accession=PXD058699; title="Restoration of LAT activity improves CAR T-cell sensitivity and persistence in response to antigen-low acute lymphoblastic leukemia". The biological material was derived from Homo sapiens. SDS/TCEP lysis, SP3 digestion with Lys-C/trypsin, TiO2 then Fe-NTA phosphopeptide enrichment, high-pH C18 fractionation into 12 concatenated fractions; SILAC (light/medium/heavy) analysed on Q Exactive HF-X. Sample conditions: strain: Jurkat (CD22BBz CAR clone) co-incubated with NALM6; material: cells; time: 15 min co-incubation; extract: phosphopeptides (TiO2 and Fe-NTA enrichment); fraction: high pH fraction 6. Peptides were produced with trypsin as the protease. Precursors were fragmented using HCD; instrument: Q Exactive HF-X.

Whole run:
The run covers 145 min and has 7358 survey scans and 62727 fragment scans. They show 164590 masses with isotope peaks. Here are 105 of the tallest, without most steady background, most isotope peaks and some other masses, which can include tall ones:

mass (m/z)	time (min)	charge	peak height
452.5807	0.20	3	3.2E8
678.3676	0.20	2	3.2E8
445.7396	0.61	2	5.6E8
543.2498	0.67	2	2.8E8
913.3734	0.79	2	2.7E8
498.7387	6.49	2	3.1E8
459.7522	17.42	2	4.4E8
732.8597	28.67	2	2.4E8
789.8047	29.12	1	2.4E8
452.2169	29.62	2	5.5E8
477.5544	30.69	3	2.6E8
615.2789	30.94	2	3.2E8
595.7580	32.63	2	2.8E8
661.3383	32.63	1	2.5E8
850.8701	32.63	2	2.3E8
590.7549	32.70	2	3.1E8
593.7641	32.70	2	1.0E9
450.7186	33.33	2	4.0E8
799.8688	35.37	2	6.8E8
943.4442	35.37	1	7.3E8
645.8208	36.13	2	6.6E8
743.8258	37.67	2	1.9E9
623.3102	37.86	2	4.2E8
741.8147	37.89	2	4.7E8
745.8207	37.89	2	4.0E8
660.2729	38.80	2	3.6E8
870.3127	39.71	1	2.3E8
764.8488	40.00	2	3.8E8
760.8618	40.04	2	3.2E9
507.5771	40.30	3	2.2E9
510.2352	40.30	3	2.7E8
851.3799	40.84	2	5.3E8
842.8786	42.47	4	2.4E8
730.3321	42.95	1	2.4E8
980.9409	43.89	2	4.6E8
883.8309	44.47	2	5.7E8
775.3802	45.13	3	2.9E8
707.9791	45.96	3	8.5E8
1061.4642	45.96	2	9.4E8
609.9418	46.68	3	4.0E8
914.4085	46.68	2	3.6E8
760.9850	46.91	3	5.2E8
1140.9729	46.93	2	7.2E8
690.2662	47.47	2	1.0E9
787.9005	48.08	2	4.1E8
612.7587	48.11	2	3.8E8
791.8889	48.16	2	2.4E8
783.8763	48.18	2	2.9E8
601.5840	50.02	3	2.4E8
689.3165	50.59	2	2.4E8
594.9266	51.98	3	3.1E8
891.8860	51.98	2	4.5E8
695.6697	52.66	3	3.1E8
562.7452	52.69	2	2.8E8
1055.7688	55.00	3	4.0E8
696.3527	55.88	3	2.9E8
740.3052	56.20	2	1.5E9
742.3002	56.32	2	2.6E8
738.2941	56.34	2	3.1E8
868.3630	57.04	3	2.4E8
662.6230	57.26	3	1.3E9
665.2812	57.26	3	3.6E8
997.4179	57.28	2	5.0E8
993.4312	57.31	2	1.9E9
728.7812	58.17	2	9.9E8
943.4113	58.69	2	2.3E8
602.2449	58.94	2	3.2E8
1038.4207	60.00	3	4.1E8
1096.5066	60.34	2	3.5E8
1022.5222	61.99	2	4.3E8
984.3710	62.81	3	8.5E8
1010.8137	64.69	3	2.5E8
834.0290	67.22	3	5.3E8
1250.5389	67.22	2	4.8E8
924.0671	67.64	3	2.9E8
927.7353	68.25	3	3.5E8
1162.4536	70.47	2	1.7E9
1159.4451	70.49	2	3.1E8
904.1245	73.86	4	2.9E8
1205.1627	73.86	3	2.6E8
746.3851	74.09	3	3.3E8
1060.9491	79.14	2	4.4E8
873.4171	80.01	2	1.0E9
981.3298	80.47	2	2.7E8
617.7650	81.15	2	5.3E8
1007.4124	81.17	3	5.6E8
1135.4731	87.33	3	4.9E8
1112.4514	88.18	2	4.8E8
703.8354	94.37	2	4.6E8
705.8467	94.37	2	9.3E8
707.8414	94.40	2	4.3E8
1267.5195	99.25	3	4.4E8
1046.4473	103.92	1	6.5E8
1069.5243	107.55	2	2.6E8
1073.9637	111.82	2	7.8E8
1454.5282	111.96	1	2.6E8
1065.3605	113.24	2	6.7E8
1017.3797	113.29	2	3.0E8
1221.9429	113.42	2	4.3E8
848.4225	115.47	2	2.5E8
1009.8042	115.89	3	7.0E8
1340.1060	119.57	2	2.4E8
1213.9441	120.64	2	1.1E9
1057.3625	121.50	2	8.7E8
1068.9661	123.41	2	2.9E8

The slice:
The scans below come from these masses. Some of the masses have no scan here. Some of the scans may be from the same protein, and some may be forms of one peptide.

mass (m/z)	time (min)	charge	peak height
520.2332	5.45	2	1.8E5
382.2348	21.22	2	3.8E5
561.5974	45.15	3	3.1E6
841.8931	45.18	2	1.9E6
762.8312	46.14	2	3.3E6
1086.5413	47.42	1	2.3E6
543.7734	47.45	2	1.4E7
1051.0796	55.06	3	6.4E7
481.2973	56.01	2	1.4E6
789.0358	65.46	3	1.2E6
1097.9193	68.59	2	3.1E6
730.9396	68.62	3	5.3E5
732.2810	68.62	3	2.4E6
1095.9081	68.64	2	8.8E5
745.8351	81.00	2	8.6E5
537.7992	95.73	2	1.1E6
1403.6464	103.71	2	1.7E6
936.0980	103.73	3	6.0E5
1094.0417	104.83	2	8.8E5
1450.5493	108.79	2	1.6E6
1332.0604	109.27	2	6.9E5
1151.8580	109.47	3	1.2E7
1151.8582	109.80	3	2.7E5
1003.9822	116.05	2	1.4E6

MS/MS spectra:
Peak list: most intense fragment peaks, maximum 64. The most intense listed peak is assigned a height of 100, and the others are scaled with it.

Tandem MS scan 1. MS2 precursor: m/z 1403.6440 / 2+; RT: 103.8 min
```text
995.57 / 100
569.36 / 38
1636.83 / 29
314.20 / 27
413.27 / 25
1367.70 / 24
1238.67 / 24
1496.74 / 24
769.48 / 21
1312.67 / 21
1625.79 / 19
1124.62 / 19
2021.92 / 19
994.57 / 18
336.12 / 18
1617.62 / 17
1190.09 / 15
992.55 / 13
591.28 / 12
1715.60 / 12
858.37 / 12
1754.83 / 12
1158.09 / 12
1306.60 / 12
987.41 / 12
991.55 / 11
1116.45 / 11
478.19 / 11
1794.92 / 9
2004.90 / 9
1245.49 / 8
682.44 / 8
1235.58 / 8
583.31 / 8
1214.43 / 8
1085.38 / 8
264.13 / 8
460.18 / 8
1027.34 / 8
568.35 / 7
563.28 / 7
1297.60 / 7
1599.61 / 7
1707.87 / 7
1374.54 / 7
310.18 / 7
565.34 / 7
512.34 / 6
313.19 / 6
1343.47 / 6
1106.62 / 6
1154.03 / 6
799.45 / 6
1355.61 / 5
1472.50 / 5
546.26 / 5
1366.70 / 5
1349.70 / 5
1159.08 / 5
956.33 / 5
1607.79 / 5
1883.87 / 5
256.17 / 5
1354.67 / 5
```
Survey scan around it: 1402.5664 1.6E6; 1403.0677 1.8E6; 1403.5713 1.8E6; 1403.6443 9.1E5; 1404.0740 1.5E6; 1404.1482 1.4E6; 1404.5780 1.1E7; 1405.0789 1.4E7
Peaks accounted for: 1636.83: y14 | 1312.67: y11 | 1190.09: y22++ | 1158.09: y22-CH4SO++ | 1794.92: y16 | 1707.87: y15 | 799.45: y6 | 1354.67: prec-H3PO4++
Putative peptide: YPS(ph)PPM(ox)GSVSAPNLPTAEDNLEYVR(+6), uncertain, 55%; or another sequence or form, uncertain, 45%
Protein: Crk-like protein (CRKL, P46109), if the peptide is right

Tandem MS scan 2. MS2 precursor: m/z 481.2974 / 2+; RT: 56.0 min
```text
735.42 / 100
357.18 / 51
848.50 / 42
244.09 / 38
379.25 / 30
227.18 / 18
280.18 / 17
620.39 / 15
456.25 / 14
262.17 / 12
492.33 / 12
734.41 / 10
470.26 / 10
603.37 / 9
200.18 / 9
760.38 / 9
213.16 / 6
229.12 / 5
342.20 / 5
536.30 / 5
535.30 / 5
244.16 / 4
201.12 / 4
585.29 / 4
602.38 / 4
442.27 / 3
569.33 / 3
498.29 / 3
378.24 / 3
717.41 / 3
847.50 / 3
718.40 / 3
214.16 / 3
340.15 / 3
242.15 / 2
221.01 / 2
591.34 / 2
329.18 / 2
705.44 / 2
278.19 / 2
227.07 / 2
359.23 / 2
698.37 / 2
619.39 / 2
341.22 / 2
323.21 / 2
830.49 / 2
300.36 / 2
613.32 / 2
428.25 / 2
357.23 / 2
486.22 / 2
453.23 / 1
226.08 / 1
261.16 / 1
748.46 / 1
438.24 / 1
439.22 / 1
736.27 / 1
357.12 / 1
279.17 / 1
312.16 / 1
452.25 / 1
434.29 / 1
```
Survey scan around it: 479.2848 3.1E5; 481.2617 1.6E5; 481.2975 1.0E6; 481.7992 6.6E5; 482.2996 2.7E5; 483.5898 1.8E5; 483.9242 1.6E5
Peaks accounted for: 735.42: y6 | 357.18: internal LDQ | 848.50: y7 | 244.09: internal DQ | 379.25: y3 | 227.18: b2 | 280.18: y2 | 620.39: y5 | 456.25: internal DQIV | 262.17: y2-H2O | 492.33: y4 | 470.26: b4 | 603.37: y5-NH3 | 213.16: internal IV | 229.12: internal LD | 342.20: b3 | 201.12: internal LD-CO | 602.38: y5-H2O | 442.27: a4 | 717.41: y6-H2O | 718.40: y6-NH3 | 214.16: internal QI-CO | 242.15: internal QI | 341.22: internal QIV | 830.49: y7-H2O | 453.23: b4-NH3 | 452.25: b4-H2O
Putative peptide: LLDQIVEK(+4), secure, 99%
Protein: Far upstream element-binding protein 1 (FUBP1, Q96AE4)

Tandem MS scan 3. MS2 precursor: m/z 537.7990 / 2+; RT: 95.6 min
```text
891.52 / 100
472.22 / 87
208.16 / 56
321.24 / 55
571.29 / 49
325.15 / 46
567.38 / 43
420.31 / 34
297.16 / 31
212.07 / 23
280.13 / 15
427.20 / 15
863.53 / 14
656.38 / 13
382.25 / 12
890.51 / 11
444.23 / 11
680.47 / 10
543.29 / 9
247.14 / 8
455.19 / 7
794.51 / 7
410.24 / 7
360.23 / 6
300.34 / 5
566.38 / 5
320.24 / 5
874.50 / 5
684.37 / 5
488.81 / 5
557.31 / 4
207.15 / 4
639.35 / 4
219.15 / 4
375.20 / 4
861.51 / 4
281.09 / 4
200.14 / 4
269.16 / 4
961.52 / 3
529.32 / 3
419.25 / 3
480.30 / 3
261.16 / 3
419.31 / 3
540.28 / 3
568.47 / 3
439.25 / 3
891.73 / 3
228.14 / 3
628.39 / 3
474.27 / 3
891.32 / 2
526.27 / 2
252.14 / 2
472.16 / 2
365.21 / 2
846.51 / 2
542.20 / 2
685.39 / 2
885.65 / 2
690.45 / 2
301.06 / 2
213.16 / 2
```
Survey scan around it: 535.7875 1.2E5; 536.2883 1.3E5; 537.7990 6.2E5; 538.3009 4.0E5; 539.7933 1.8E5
Peaks accounted for: 208.16: y2 | 321.24: y3 | 567.38: y5 | 420.31: y4 | 297.16: b3-H3PO4 | 863.53: y8-H3PO4 | 656.38: b6-H3PO4 | 680.47: y6 | 794.51: y7 | 410.24: b4-H3PO4 | 360.23: internal IFV | 488.81: prec-H3PO4++ | 557.31: b5-H3PO4 | 375.20: internal NIF | 281.09: b2 | 961.52: y8 | 474.27: internal NIFV | 542.20: internal S(ph)NIF
Putative peptide: LS(ph)NIFVIGK(+4), secure, 99%
Protein: Small ribosomal subunit protein eS4, X isoform (RPS4X, P62701)

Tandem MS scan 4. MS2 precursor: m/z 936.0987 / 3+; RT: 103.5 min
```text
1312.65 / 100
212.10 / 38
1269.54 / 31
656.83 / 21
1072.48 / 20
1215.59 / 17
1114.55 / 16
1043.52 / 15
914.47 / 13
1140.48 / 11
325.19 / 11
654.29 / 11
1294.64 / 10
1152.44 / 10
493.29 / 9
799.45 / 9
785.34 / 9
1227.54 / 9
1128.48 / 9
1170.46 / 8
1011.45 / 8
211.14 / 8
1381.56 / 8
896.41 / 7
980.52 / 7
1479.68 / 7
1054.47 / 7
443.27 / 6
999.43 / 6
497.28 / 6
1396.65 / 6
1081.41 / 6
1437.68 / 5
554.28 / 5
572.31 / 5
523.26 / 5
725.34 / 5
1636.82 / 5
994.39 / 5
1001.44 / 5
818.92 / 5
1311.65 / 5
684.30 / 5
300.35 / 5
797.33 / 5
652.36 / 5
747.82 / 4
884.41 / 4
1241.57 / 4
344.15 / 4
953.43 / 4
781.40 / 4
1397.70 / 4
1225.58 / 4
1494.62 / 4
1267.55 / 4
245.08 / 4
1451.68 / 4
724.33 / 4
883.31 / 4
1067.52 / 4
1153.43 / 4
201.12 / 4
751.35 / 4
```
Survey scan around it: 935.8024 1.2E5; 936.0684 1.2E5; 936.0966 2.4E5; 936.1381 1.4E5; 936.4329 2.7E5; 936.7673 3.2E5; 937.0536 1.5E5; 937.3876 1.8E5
Peaks accounted for: 1312.65: y11 | 212.10: internal PN | 656.83: y11++ | 1072.48: b11-H3PO4 | 1215.59: y10 | 1114.55: y9 | 1043.52: y8 | 914.47: y7 | 325.19: internal PNL | 1294.64: y11-H2O | 1152.44: b11-H2O | 799.45: y6 | 1170.46: b11 | 211.14: internal LP | 1381.56: b13 | 443.27: y3 | 1396.65: b14-H3PO4 | 1081.41: b10-H2O | 572.31: y4 | 1636.82: y14 | 994.39: b9-H2O | 1001.44: b10-H3PO4 | 818.92: y14++ | 1494.62: b14 | 245.08: internal ED
Putative peptide: YPS(ph)PPM(ox)GSVSAPNLPTAEDNLEYVR(+6), favoured, 75%; or YPSPPM(ox)GS(ph)VSAPNLPTAEDNLEYVR(+6), outside chance, 10%
Protein: Crk-like protein (CRKL, P46109)

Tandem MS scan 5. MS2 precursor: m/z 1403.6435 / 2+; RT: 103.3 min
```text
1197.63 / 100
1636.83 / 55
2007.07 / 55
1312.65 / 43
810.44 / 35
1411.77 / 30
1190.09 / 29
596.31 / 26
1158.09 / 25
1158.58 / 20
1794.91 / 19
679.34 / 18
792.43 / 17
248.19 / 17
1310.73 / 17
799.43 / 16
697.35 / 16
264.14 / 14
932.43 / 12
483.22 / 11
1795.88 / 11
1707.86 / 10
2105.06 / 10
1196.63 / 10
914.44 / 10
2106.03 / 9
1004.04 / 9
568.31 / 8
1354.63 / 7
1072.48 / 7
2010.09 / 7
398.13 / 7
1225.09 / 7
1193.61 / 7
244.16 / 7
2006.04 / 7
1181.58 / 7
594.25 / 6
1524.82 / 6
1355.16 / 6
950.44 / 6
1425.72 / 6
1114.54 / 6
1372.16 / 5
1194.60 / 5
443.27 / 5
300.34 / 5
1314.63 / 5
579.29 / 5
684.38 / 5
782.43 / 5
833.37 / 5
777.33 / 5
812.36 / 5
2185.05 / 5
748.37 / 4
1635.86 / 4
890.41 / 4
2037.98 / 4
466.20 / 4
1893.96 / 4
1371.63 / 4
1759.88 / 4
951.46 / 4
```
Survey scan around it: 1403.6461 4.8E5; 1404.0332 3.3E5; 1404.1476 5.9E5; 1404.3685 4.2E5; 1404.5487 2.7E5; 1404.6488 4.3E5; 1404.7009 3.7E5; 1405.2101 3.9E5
Peaks accounted for: 1636.83: y14 | 1312.65: y11 | 1190.09: y22++ | 1158.09: y22-CH4SO++ | 1794.91: y16 | 799.43: y6 | 1707.86: y15 | 1354.63: prec-H3PO4++ | 1072.48: b11-H3PO4 | 1181.58: y22-NH3++ | 1425.72: y12 | 1114.54: y9 | 443.27: y3 | 2185.05: y20 | 1893.96: y17
Putative peptide: YPS(ph)PPM(ox)GSVSAPNLPTAEDNLEYVR(+6), probable, 90%
Protein: Crk-like protein (CRKL, P46109)

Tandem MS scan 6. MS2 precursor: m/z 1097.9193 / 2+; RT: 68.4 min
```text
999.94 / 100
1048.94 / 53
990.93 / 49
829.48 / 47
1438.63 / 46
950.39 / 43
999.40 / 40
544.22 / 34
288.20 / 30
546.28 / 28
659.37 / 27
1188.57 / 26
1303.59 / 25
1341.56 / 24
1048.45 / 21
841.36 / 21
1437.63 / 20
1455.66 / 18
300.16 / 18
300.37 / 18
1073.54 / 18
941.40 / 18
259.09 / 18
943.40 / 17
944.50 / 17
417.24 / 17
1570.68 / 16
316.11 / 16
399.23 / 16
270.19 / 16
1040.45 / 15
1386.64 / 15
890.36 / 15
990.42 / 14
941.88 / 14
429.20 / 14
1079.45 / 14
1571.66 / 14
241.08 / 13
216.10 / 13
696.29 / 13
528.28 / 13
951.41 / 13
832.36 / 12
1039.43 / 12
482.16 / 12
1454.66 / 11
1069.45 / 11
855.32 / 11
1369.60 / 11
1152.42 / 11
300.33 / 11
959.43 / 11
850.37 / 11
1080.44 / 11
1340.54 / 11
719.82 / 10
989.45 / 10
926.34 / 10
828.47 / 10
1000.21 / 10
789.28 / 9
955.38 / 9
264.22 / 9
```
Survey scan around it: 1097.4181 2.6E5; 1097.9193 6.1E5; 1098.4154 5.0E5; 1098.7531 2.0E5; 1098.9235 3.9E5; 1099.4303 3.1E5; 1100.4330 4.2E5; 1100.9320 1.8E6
Peaks accounted for: 1048.94: prec-H3PO4++ | 829.48: y7 | 544.22: b5 | 288.20: y2 | 546.28: y4 | 659.37: y5 | 1188.57: y10 | 1303.59: y11 | 300.16: b3 | 1073.54: y9 | 944.50: y8 | 417.24: y3 | 316.11: internal GEE | 399.23: y3-H2O | 270.19: y2-H2O | 1386.64: y12-H3PO4 | 429.20: b4 | 528.28: y4-H2O
Putative peptide: IGEEDS(ph)T(ph)DDEDGLLEEHK(+4), secure, 99%
Protein: SMC5-SMC6 complex localization factor protein 2 (SLF2, Q8IX21)

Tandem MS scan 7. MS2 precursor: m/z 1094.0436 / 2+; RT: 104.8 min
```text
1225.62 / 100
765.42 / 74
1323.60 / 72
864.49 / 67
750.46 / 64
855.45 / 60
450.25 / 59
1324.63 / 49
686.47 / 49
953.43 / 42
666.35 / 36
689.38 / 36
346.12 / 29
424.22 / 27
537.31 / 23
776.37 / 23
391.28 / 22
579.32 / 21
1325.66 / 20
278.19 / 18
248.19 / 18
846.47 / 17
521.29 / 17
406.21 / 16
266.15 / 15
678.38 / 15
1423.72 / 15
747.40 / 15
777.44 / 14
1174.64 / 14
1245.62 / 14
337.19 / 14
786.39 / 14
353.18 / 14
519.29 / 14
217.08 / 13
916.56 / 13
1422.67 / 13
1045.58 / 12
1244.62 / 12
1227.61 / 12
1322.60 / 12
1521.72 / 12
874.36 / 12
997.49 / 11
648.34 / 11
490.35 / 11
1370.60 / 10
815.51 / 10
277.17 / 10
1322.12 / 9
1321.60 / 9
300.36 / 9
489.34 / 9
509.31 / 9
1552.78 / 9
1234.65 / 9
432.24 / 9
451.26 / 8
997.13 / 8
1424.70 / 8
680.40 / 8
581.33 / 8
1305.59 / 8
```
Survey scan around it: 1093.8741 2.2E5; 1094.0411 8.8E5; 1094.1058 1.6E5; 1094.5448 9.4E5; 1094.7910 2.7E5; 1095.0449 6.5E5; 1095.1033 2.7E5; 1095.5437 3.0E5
Peaks accounted for: 1225.62: y12-H3PO4 | 765.42: b8 | 1323.60: y12 | 864.49: b9 | 855.45: y9-H3PO4 | 450.25: y4 | 953.43: y9 | 666.35: b7 | 689.38: y7 | 424.22: b5 | 537.31: b6 | 579.32: internal PPAALE | 846.47: b9-H2O | 521.29: y5 | 406.21: b5-H2O | 266.15: internal PPA | 747.40: b8-H2O | 337.19: internal PPAA | 353.18: b4 | 519.29: b6-H2O | 1422.67: y13 | 1521.72: y14 | 648.34: b7-H2O | 509.31: a6 | 1552.78: y15-H3PO4 | 1234.65: b12 | 432.24: y4-H2O | 581.33: internal PAALEV | 1305.59: y12-H2O
Putative peptide: SPPAALEVVPC(cam)IPS(ph)PAAPSDK(+4), secure, 99%
Protein: SMC5-SMC6 complex localization factor protein 2 (SLF2, Q8IX21)

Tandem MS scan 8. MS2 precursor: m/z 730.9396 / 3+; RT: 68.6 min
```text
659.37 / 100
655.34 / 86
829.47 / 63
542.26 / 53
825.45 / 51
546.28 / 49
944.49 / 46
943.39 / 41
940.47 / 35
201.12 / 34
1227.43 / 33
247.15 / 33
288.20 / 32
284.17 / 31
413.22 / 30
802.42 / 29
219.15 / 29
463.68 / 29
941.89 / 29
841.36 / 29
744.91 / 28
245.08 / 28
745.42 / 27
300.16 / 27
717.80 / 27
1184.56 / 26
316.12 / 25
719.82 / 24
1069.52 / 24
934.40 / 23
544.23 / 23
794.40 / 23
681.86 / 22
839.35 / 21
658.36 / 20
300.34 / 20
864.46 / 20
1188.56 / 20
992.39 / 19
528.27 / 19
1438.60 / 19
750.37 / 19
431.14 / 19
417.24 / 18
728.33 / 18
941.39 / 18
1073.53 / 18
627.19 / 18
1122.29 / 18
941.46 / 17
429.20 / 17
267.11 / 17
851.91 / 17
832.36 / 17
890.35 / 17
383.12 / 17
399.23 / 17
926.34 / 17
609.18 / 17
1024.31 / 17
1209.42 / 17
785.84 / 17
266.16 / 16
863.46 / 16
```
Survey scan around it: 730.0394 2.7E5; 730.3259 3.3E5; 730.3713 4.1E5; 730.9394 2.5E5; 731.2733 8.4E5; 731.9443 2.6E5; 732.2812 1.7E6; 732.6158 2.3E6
Relative to scan 6, this peptide measures about 4.03 Da lighter. Recurring here: that scan's b3, b4 and b5. Shifted by that mass: that scan's y2 to 284.17, y3 to 413.22, y4 to 542.26, y5 to 655.34, y7 to 825.45.
Peaks accounted for: 655.34: y5 | 542.26: y4 | 825.45: y7 | 940.47: y8 | 284.17: y2 | 413.22: y3 | 300.16: b3 | 1184.56: y10 | 316.12: internal GEE | 1069.52: y9 | 544.23: b5 | 431.14: internal GEED | 1122.29: b9 | 429.20: b4 | 399.23: internal DGLL | 1024.31: b9-H3PO4 | 266.16: y2-H2O
Putative peptide: IGEEDS(ph)T(ph)DDEDGLLEEHK, secure, 99%
Protein: SMC5-SMC6 complex localization factor protein 2 (SLF2, Q8IX21)

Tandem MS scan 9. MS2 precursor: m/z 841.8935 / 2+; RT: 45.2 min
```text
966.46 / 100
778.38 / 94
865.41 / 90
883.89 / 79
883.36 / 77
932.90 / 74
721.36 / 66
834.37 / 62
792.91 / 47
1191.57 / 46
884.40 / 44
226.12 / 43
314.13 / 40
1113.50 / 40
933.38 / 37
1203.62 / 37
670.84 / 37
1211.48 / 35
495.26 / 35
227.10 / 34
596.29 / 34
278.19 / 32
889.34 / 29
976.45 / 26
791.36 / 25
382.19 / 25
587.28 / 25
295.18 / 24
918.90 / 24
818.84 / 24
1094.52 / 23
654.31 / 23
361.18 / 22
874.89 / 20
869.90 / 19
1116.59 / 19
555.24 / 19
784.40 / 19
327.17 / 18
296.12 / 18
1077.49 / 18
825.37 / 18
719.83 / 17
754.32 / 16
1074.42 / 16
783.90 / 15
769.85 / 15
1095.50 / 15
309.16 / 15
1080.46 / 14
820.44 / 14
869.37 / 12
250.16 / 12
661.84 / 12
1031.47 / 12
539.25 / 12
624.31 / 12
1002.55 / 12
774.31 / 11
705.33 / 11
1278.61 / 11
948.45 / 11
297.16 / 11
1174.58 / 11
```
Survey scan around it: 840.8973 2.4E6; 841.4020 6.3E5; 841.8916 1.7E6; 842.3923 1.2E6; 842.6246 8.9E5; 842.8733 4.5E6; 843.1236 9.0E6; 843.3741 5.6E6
Peaks accounted for: 792.91: prec-H3PO4++ | 1203.62: y11-H3PO4 | 670.84: y12-H3PO4++ | 278.19: y2 | 382.19: b3 | 654.31: b12-H3PO4++ | 1116.59: y10-H3PO4 | 719.83: y12++ | 1074.42: b9-NH3 | 820.44: y7 | 1002.55: y9-H3PO4
Putative peptide: LMHSNS(ph)LNNSNIPR(+6), probable, 85%; or another sequence or form, outside chance, 15%
Protein: 3',5'-cyclic-AMP phosphodiesterase 4A (PDE4A, P27815)

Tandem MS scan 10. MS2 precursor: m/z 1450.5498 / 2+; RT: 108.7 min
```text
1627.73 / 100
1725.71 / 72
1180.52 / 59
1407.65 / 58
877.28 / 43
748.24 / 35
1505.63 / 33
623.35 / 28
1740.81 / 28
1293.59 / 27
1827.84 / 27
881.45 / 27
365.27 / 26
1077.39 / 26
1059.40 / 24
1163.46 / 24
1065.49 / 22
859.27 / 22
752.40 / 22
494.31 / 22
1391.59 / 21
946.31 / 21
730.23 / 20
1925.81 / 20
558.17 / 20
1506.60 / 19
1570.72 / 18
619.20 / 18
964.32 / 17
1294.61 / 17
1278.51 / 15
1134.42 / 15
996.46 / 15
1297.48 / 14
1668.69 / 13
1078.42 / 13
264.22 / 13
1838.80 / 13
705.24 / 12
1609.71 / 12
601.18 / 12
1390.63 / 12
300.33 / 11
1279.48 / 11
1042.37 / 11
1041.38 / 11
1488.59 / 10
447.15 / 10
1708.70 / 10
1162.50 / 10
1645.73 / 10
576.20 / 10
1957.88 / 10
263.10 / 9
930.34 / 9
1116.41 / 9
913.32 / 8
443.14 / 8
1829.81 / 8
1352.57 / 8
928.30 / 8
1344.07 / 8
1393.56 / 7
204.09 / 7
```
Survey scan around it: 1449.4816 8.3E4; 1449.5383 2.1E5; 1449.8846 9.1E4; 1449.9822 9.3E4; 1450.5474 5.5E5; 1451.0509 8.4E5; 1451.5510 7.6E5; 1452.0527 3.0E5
Peaks accounted for: 1627.73: y14-H3PO4 | 1725.71: y14 | 1180.52: y10-H3PO4 | 1407.65: y12-H3PO4 | 877.28: b8-H3PO4 | 748.24: b7-H3PO4 | 1505.63: y12 | 623.35: y5 | 1740.81: y15-H3PO4 | 1293.59: y11-H3PO4 | 1827.84: y16-H3PO4 | 881.45: y7 | 365.27: y3 | 1077.39: b10-H3PO4 | 1163.46: y9 | 1065.49: y9-H3PO4 | 752.40: y6 | 494.31: y4 | 1391.59: y11 | 1925.81: y16 | 1570.72: y13-H3PO4 | 619.20: b6-H3PO4 | 964.32: b9-H3PO4 | 1278.51: y10 | 1134.42: b11-H3PO4 | 996.46: y8 | 1297.48: b12-H3PO4 | 1668.69: y13 | 264.22: y2 | 1838.80: y15 | 1488.59: y12-NH3 | 1708.70: y14-NH3 | 263.10: internal DF
Putative peptide: GDFDS(ph)DEESLGYNLDS(ph)DEEEETLK(+4), secure, 99%
Protein: SMC5-SMC6 complex localization factor protein 2 (SLF2, Q8IX21)

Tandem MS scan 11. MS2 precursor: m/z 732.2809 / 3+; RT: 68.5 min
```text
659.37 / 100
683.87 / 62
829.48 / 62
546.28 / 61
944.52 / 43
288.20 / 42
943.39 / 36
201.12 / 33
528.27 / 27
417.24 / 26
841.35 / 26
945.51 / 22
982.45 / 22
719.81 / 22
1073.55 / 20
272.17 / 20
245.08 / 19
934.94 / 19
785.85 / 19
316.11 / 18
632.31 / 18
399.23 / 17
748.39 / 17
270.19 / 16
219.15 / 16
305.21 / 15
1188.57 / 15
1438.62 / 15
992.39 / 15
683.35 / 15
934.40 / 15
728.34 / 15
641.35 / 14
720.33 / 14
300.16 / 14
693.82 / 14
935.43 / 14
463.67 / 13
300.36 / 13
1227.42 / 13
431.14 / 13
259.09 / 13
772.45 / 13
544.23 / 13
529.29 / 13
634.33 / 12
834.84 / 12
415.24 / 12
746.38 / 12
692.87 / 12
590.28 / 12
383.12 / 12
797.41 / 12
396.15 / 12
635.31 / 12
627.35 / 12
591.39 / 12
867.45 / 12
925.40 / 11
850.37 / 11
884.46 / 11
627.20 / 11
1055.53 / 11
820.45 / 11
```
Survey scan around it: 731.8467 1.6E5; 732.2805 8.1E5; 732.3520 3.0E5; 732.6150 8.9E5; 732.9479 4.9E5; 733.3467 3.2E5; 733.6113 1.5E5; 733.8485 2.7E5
The same neutral mass as scan 6, at another charge and at about the same time. The peaks in common include that scan's b5, y2, y3, y4, y5, y7, y9 and y10.
Peaks accounted for: 659.37: y5 | 829.48: y7 | 546.28: y4 | 288.20: y2 | 528.27: y4-H2O | 417.24: y3 | 1073.55: y9 | 316.11: internal GEE | 399.23: y3-H2O | 270.19: y2-H2O | 1188.57: y10 | 992.39: y17-H3PO4++ | 641.35: y5-H2O | 300.16: b3 | 693.82: y12-H3PO4++ | 431.14: internal GEED | 772.45: y6 | 544.23: b5 | 834.84: y14-H3PO4++ | 415.24: y7++ | 396.15: internal EEH | 1055.53: y9-H2O
Putative peptide: IGEEDS(ph)T(ph)DDEDGLLEEHK(+4), secure, 99%
Protein: SMC5-SMC6 complex localization factor protein 2 (SLF2, Q8IX21)

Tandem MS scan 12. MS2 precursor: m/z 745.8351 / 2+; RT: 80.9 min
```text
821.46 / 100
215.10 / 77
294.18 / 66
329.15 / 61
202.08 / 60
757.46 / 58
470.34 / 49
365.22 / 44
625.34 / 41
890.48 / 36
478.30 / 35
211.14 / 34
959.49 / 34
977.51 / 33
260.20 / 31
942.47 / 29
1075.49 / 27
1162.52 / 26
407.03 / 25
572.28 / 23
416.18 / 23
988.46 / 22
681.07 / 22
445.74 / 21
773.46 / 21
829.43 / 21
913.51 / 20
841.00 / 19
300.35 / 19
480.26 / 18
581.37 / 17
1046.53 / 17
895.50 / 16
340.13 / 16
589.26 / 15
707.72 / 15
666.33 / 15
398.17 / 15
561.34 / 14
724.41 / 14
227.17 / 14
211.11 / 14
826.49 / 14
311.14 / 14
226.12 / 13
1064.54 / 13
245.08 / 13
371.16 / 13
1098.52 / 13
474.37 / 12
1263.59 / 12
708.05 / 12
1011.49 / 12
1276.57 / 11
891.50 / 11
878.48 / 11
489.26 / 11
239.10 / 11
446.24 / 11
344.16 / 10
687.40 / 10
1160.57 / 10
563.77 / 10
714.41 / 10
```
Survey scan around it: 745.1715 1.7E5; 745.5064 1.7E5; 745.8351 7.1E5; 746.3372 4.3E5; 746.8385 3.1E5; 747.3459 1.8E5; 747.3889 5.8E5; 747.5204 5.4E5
Peaks accounted for: 821.46: y7 | 215.10: b2 | 294.18: y2 | 329.15: b3 | 202.08: internal NS | 757.46: y7-CH4SO | 365.22: y3 | 625.34: y5 | 890.48: y8-H3PO4 | 478.30: y4 | 977.51: y9-H3PO4 | 1075.49: y9 | 1162.52: y10 | 416.18: b4 | 988.46: y8 | 445.74: y8-H3PO4++ | 398.17: b4-H2O | 561.34: y5-CH4SO | 724.41: y6 | 311.14: b3-H2O | 1098.52: y10-CH4SO | 1011.49: y9-CH4SO | 1276.57: y11 | 489.26: y9-H3PO4++ | 344.16: internal PVM(ox)
Putative peptide: DVNSSS(ph)PVM(ox)LAFK, secure, 99%
Protein: Translin-associated protein X (TSNAX, Q99598)

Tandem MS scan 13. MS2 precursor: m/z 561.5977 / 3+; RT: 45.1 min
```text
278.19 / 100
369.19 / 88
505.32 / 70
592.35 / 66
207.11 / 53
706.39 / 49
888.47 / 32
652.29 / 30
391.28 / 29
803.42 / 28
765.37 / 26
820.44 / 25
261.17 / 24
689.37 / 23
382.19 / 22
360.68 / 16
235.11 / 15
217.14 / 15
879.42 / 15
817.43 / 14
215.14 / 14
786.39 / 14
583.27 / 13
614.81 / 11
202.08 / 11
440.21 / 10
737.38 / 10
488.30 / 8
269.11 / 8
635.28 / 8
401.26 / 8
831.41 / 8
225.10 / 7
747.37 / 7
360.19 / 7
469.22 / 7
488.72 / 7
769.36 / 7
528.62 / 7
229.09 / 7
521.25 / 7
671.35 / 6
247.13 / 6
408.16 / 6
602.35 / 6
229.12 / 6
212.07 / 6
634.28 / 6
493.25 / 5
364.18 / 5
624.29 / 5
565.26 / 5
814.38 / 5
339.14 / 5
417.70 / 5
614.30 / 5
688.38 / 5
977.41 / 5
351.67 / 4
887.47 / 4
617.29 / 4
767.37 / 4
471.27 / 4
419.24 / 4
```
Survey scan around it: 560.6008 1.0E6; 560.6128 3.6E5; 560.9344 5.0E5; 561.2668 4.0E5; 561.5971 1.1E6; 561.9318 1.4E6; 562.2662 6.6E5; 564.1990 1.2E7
The same neutral mass as scan 9, at another charge and at about the same time. Shared peaks include that scan's b3, y2 and y7.
Peaks accounted for: 278.19: y2 | 505.32: y4 | 592.35: y5 | 706.39: y6 | 652.29: b6-H3PO4 | 391.28: y3 | 803.42: y7-NH3 | 765.37: b7-H3PO4 | 820.44: y7 | 261.17: y2-NH3 | 689.37: y6-NH3 | 382.19: b3 | 217.14: a2 | 879.42: b8-H3PO4 | 583.27: b5 | 202.08: internal SN | 440.21: b8-H3PO4++ | 488.30: y4-NH3 | 269.11: internal MH | 225.10: internal HS | 469.22: b4 | 229.09: internal NN | 364.18: b3-H2O | 565.26: b5-H2O | 339.14: internal HSN | 688.38: y6-H2O
Putative peptide: LMHSNS(ph)LNNSNIPR(+6), secure, 98%
Protein: 3',5'-cyclic-AMP phosphodiesterase 4A (PDE4A, P27815)

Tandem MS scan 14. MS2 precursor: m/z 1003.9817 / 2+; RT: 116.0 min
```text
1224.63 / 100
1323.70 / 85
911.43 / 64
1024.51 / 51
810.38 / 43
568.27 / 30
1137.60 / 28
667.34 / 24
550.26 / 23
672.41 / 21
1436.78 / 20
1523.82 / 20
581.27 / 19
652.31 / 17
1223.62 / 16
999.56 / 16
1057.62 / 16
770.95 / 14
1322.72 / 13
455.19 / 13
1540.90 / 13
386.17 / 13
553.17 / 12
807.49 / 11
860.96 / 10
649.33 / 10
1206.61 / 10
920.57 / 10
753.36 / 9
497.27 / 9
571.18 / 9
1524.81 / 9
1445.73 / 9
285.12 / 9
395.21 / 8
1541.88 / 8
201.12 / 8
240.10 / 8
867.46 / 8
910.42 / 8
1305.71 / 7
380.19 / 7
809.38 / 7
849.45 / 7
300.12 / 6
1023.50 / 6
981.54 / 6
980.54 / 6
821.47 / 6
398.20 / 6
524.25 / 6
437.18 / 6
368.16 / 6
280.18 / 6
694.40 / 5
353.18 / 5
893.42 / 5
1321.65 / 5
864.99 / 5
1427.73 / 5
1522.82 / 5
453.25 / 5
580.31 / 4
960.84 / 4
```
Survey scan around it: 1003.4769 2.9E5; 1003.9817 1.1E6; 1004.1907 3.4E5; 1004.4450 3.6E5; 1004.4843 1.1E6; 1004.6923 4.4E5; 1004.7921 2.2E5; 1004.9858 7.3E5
Peaks accounted for: 1224.63: y12 | 1323.70: y13 | 911.43: y9 | 1024.51: y10 | 810.38: y8 | 1137.60: y11 | 1436.78: y14 | 1523.82: y15 | 581.27: y5 | 652.31: y6 | 386.17: b4-H3PO4 | 553.17: b5-H2O | 860.96: y17-H3PO4++ | 1206.61: y12-H2O | 753.36: y7 | 571.18: b5 | 395.21: y3 | 201.12: internal SI | 524.25: y4 | 280.18: y2 | 893.42: y9-H2O
Putative peptide: STS(ph)QSIVSLLTGTAGEDEK(+4), uncertain, 50%; or S(ph)TSQSIVSLLTGTAGEDEK(+4), outside chance, 30%; or ST(ph)SQSIVSLLTGTAGEDEK(+4), outside chance, 15%
Protein: Ubiquitin carboxyl-terminal hydrolase 43 (USP43, Q70EL4)

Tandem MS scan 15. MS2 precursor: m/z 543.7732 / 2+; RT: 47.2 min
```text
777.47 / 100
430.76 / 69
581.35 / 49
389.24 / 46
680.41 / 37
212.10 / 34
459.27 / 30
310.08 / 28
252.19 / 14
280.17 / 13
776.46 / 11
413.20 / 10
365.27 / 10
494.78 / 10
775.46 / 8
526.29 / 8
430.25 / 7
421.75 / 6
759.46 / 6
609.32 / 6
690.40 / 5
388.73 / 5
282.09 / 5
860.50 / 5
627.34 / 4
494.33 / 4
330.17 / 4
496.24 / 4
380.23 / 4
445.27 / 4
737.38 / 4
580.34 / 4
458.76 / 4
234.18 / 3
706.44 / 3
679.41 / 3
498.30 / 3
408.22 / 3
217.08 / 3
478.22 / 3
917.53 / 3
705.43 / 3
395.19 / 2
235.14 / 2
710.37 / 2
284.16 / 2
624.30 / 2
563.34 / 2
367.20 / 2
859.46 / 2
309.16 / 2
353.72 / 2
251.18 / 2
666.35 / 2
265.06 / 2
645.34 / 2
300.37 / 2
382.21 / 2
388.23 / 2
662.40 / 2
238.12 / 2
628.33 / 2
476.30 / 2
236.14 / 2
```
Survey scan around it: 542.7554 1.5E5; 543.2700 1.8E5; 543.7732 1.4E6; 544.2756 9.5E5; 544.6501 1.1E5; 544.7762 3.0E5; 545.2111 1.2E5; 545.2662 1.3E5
Peaks accounted for: 777.47: y7 | 430.76: y8-H3PO4++ | 581.35: y5 | 389.24: y7++ | 680.41: y6 | 212.10: b3-H3PO4 | 459.27: y9-H3PO4++ | 310.08: b3 | 252.19: y2 | 413.20: internal PVSE | 365.27: y3 | 494.78: prec-H3PO4++ | 526.29: internal PVSEL | 759.46: y7-H2O | 282.09: a3 | 860.50: y8-H3PO4 | 627.34: internal PVSELT | 330.17: internal SEL | 380.23: y7-H2O++ | 737.38: b8-H3PO4 | 234.18: y2-H2O | 408.22: b5-H3PO4 | 217.08: internal SE | 917.53: y9-H3PO4 | 284.16: internal PVS | 624.30: b7-H3PO4 | 563.34: y5-H2O | 309.16: b4-H3PO4 | 662.40: y6-H2O | 476.30: y4-H2O
Putative peptide: AGT(ph)PVSELTK(+4), secure, 99%
Protein: NEDD4-binding protein 1 (N4BP1, O75113)

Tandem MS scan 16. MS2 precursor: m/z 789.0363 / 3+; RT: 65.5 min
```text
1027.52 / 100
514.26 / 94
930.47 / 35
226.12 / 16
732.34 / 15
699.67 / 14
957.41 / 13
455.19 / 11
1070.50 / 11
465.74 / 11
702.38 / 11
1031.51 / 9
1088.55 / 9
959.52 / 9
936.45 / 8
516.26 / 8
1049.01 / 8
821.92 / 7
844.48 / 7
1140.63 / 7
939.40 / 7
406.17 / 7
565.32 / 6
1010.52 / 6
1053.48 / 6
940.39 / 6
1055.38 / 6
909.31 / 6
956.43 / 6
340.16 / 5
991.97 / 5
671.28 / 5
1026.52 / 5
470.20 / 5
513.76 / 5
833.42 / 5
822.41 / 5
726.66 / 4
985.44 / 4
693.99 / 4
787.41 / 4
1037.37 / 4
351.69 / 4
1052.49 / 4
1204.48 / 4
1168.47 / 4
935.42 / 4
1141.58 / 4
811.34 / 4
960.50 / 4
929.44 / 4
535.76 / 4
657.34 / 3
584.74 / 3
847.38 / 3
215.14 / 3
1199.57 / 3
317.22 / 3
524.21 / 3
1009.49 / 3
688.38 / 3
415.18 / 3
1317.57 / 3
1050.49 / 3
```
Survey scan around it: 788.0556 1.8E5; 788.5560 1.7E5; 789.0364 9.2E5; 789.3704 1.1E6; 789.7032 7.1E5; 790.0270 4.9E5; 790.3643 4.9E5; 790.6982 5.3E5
Peaks accounted for: 1027.52: y8 | 514.26: y8++ | 930.47: y7 | 226.12: internal PQ | 732.34: y18+++ | 455.19: internal PQND | 465.74: y7++ | 702.38: y5 | 936.45: y16-H3PO4++ | 1049.01: y18-H3PO4++ | 821.92: y14-H3PO4++ | 1140.63: y9 | 565.32: y4 | 340.16: internal PQN | 833.42: y6 | 985.44: y16++ | 787.41: y13++ | 351.69: y5++
Putative peptide: VAPQNDS(ph)FGTQLPPMHQQQR(+6), probable, 95%
Protein: a variant or close relative of Far upstream element-binding protein 1 (FUBP1, Q96AE4)

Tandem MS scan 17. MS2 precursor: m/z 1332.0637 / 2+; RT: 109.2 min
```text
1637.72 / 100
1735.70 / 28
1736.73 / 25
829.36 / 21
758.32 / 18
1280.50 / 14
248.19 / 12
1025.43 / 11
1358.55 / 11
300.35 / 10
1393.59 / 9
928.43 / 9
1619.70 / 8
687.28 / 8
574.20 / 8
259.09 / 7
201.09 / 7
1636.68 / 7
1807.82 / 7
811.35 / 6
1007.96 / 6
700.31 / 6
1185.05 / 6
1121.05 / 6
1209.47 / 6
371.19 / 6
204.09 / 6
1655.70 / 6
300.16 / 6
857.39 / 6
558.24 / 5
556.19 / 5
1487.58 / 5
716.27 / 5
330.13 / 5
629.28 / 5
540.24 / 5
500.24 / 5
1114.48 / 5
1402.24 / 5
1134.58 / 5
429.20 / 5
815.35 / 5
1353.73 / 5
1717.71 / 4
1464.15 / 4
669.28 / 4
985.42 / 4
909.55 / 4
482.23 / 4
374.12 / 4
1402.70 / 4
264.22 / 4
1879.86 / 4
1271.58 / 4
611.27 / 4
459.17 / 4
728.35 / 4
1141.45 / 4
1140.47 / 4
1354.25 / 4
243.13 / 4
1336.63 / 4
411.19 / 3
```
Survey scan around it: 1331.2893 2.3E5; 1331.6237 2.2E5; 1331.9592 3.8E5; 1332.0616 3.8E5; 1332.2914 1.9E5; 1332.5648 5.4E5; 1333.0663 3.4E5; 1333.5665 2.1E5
Peaks accounted for: 1637.72: y14-H3PO4 | 1735.70: y14 | 829.36: b8 | 758.32: b7 | 1280.50: y11-H3PO4 | 1025.43: y8 | 1393.59: y12-H3PO4 | 928.43: b9 | 687.28: b6 | 574.20: b5 | 259.09: internal EE | 201.09: b2 | 1807.82: y16-H3PO4 | 811.35: b8-H2O | 1209.47: y10-H3PO4 | 371.19: internal DLAA | 300.16: internal DLA | 556.19: b5-H2O | 330.13: b3 | 429.20: internal EDLA | 669.28: b6-H2O | 374.12: internal EED | 459.17: b4
Putative peptide: AEEEDLAAVPFLAS(ph)DNEEEEDEK(+4), secure, 99%
Protein: E3 ubiquitin-protein ligase HERC2 (HERC2, O95714)

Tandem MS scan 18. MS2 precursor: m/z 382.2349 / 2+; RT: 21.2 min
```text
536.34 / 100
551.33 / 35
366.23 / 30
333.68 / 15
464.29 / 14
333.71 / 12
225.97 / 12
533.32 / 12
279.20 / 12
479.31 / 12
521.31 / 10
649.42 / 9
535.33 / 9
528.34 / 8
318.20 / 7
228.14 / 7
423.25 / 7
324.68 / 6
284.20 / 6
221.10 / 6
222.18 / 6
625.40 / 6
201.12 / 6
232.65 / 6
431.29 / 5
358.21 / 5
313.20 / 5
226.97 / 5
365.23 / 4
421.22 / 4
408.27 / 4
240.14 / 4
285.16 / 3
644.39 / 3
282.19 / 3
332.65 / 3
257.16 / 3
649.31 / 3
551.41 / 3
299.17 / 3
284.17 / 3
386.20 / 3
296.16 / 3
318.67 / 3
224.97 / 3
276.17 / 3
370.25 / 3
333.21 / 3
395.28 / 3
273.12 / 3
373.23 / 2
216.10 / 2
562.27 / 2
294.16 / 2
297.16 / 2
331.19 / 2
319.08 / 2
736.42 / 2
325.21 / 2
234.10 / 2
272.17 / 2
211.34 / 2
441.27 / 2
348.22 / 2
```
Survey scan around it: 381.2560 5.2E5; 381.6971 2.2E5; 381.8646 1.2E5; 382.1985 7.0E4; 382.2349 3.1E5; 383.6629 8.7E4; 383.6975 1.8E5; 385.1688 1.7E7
Peaks accounted for: 536.34: y6 | 366.23: y4 | 279.20: y3 | 479.31: y5 | 649.42: y7 | 228.14: b3 | 284.20: internal LGL | 222.18: y2 | 285.16: b4 | 257.16: a4 | 373.23: prec-H2O++ | 216.10: internal SGA | 325.21: y7++ | 348.22: y4-H2O
Putative peptide: GGLGLSGAK(+4), secure, 99%
Protein: Cytochrome b-c1 complex subunit 2, mitochondrial (UQCRC2, P22695)

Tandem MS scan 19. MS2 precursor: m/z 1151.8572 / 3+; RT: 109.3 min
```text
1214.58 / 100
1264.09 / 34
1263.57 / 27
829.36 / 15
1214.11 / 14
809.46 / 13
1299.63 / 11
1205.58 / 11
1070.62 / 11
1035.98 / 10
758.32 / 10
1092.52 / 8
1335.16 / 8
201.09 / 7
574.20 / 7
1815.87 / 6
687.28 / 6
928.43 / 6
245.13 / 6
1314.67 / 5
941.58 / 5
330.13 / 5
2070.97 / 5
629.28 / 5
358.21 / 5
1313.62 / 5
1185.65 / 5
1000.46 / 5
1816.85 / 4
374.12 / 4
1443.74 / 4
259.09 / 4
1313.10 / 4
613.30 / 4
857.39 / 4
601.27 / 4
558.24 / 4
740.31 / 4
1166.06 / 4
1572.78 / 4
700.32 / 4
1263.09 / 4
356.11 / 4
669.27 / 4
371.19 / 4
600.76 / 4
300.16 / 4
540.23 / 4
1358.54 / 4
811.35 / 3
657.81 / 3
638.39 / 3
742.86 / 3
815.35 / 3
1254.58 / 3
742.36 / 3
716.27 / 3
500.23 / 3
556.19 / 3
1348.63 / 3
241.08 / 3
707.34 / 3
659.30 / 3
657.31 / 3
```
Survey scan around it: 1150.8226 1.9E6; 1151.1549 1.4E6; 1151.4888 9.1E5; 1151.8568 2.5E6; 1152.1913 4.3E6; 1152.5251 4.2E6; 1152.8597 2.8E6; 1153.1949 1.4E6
Relative to scan 17, the neutral mass is about 790.44 Da heavier. Shared peaks include scan 17's b2, b3, b5, b6, b7, b8 and b9. Shifted by that mass: that scan's y8 to 1815.87 (y16 here).
Peaks accounted for: 1214.58: y22-H3PO4++ | 1263.57: y22++ | 829.36: b8 | 809.46: y8 | 1299.63: y24-H3PO4++ | 1070.62: y10 | 1035.98: y19-H3PO4++ | 758.32: b7 | 1092.52: y20-H3PO4++ | 1335.16: y25-H3PO4++ | 201.09: b2 | 574.20: b5 | 1815.87: y16 | 687.28: b6 | 928.43: b9 | 245.13: internal PF | 941.58: y9 | 330.13: b3 | 2070.97: y19-H3PO4 | 358.21: internal PFL | 1185.65: y11 | 1000.46: y18-H3PO4++ | 374.12: internal EED | 1443.74: y13 | 259.09: internal EE | 1313.10: y23++ | 740.31: b7-H2O | 1166.06: y21-H3PO4++ | 1572.78: y14 | 356.11: internal EED-H2O | 669.27: b6-H2O | 371.19: internal DLAA | 300.16: internal DLA | 811.35: b8-H2O | 638.39: y6 | 1254.58: y22-H2O++ | 556.19: b5-H2O | 1348.63: y24++ | 241.08: internal EE-H2O
Putative peptide: AEEEDLAAVPFLAS(ph)DNEEEEDEK(+4)GNSGSLIR(+6), secure, 99%
Protein: E3 ubiquitin-protein ligase HERC2 (HERC2, O95714)

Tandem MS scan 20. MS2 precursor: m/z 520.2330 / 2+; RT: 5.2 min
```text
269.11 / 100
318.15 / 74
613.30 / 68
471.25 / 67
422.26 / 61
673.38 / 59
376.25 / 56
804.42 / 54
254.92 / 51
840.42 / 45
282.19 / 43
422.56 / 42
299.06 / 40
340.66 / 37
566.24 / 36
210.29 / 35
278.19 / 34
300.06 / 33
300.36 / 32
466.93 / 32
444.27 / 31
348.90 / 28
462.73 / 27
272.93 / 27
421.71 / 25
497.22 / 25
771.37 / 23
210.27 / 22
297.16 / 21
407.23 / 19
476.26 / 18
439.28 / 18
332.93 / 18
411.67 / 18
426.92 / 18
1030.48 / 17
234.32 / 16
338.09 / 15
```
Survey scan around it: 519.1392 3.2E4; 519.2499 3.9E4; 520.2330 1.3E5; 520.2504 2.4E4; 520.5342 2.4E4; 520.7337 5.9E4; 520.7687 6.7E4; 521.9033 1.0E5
Peaks accounted for: 269.11: b2 | 471.25: prec-H3PO4++ | 673.38: y6-H3PO4 | 376.25: y3 | 804.42: y7-H3PO4 | 566.24: b5-H3PO4 | 497.22: b4 | 771.37: y6
Putative peptide: HMLDS(ph)PQK(+4), secure, 99%
Protein: SMC5-SMC6 complex localization factor protein 2 (SLF2, Q8IX21)

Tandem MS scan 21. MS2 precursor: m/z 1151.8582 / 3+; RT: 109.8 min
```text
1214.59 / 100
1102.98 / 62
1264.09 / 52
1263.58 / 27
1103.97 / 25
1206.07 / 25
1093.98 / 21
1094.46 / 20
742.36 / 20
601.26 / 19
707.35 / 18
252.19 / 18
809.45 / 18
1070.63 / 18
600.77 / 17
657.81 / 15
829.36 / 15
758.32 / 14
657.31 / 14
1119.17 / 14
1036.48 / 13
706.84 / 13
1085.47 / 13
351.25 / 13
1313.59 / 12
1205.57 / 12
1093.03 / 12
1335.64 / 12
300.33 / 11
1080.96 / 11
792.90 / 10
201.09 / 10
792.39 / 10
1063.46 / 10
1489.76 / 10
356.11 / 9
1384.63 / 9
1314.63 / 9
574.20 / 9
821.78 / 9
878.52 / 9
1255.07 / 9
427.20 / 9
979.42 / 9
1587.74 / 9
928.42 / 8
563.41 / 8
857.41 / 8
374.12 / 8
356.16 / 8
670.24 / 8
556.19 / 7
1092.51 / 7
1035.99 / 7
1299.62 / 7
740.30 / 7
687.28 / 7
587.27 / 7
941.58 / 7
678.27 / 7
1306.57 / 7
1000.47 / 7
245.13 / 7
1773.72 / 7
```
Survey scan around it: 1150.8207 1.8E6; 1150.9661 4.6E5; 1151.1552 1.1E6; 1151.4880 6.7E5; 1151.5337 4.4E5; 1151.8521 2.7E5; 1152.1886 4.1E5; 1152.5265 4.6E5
The same precursor as scan 19 and at about the same time. Recurring here: that scan's b6, b7, b8, b9, y8, y9, y10 and y22++.
Peaks accounted for: 1214.59: y22-H3PO4++ | 1264.09: y23-H3PO4++ | 1263.58: y22++ | 809.45: y8 | 1070.63: y10 | 829.36: b8 | 758.32: b7 | 1036.48: y19-H3PO4++ isotope | 201.09: b2 | 356.11: internal EED-H2O | 574.20: b5 | 1255.07: y22-NH3++ | 928.42: b9 | 374.12: internal EED | 556.19: b5-H2O | 1092.51: y20-H3PO4++ | 1035.99: y19-H3PO4++ | 1299.62: y24-H3PO4++ | 740.30: b7-H2O | 687.28: b6 | 941.58: y9 | 1000.47: y18-H3PO4++
Putative peptide: AEEEDLAAVPFLAS(ph)DNEEEEDEK(+4)GNSGSLIR(+6), probable, 90%
Protein: E3 ubiquitin-protein ligase HERC2 (HERC2, O95714)

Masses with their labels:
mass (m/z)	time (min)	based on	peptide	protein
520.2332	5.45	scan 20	HMLDS(ph)PQK(+4)	SLF2
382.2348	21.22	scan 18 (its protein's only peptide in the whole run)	GGLGLSGAK(+4)	UQCRC2 (rests on one peptide)
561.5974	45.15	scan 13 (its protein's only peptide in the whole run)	LMHSNS(ph)LNNSNIPR(+6)	PDE4A (rests on one peptide)
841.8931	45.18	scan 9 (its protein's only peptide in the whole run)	LMHSNS(ph)LNNSNIPR(+6)	PDE4A (rests on one peptide)
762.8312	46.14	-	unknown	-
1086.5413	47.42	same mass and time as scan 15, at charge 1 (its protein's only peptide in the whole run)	AGT(ph)PVSELTK(+4)	N4BP1 (rests on one peptide)
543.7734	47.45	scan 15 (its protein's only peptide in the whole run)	AGT(ph)PVSELTK(+4)	N4BP1 (rests on one peptide)
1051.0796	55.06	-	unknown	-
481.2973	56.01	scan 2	LLDQIVEK(+4)	FUBP1
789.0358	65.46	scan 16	VAPQNDS(ph)FGTQLPPMHQQQR(+6)	a variant or close relative of FUBP1
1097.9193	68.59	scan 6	IGEEDS(ph)T(ph)DDEDGLLEEHK(+4)	SLF2
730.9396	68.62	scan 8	IGEEDS(ph)T(ph)DDEDGLLEEHK	SLF2
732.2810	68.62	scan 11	IGEEDS(ph)T(ph)DDEDGLLEEHK(+4)	SLF2
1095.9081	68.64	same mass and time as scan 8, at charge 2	IGEEDS(ph)T(ph)DDEDGLLEEHK	SLF2
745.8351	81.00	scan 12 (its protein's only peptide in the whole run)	DVNSSS(ph)PVM(ox)LAFK	TSNAX (rests on one peptide)
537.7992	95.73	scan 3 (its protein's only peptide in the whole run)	LS(ph)NIFVIGK(+4)	RPS4X (rests on one peptide)
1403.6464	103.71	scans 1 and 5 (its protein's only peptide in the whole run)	YPS(ph)PPM(ox)GSVSAPNLPTAEDNLEYVR(+6)	CRKL (rests on one peptide)
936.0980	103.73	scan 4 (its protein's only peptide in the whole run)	YPS(ph)PPM(ox)GSVSAPNLPTAEDNLEYVR(+6) (site uncertain)	CRKL (rests on one peptide)
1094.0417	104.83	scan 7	SPPAALEVVPC(cam)IPS(ph)PAAPSDK(+4)	SLF2
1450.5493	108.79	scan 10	GDFDS(ph)DEESLGYNLDS(ph)DEEEETLK(+4)	SLF2
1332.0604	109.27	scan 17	AEEEDLAAVPFLAS(ph)DNEEEEDEK(+4)	HERC2
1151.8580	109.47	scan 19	AEEEDLAAVPFLAS(ph)DNEEEEDEK(+4)GNSGSLIR(+6)	HERC2
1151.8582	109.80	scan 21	AEEEDLAAVPFLAS(ph)DNEEEEDEK(+4)GNSGSLIR(+6)	HERC2
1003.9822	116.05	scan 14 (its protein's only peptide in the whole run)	STS(ph)QSIVSLLTGTAGEDEK(+4) (site uncertain)	USP43 (rests on one peptide)

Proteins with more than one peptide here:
- Scans 2 and 16: 2 peptides of Far upstream element-binding protein 1 (FUBP1, Q96AE4) or of its close relatives.
- Scans 6, 7, 8, 10, 11 and 20: 4 peptides of SMC5-SMC6 complex localization factor protein 2 (SLF2, Q8IX21). These scans cover residues 64-71, 555-575, 599-622 and 705-722 of its 1173 residues.
- Scans 17, 19 and 21: 2 peptides of E3 ubiquitin-protein ligase HERC2 (HERC2, O95714). These scans cover residues 2915-2945 of its 4834 residues.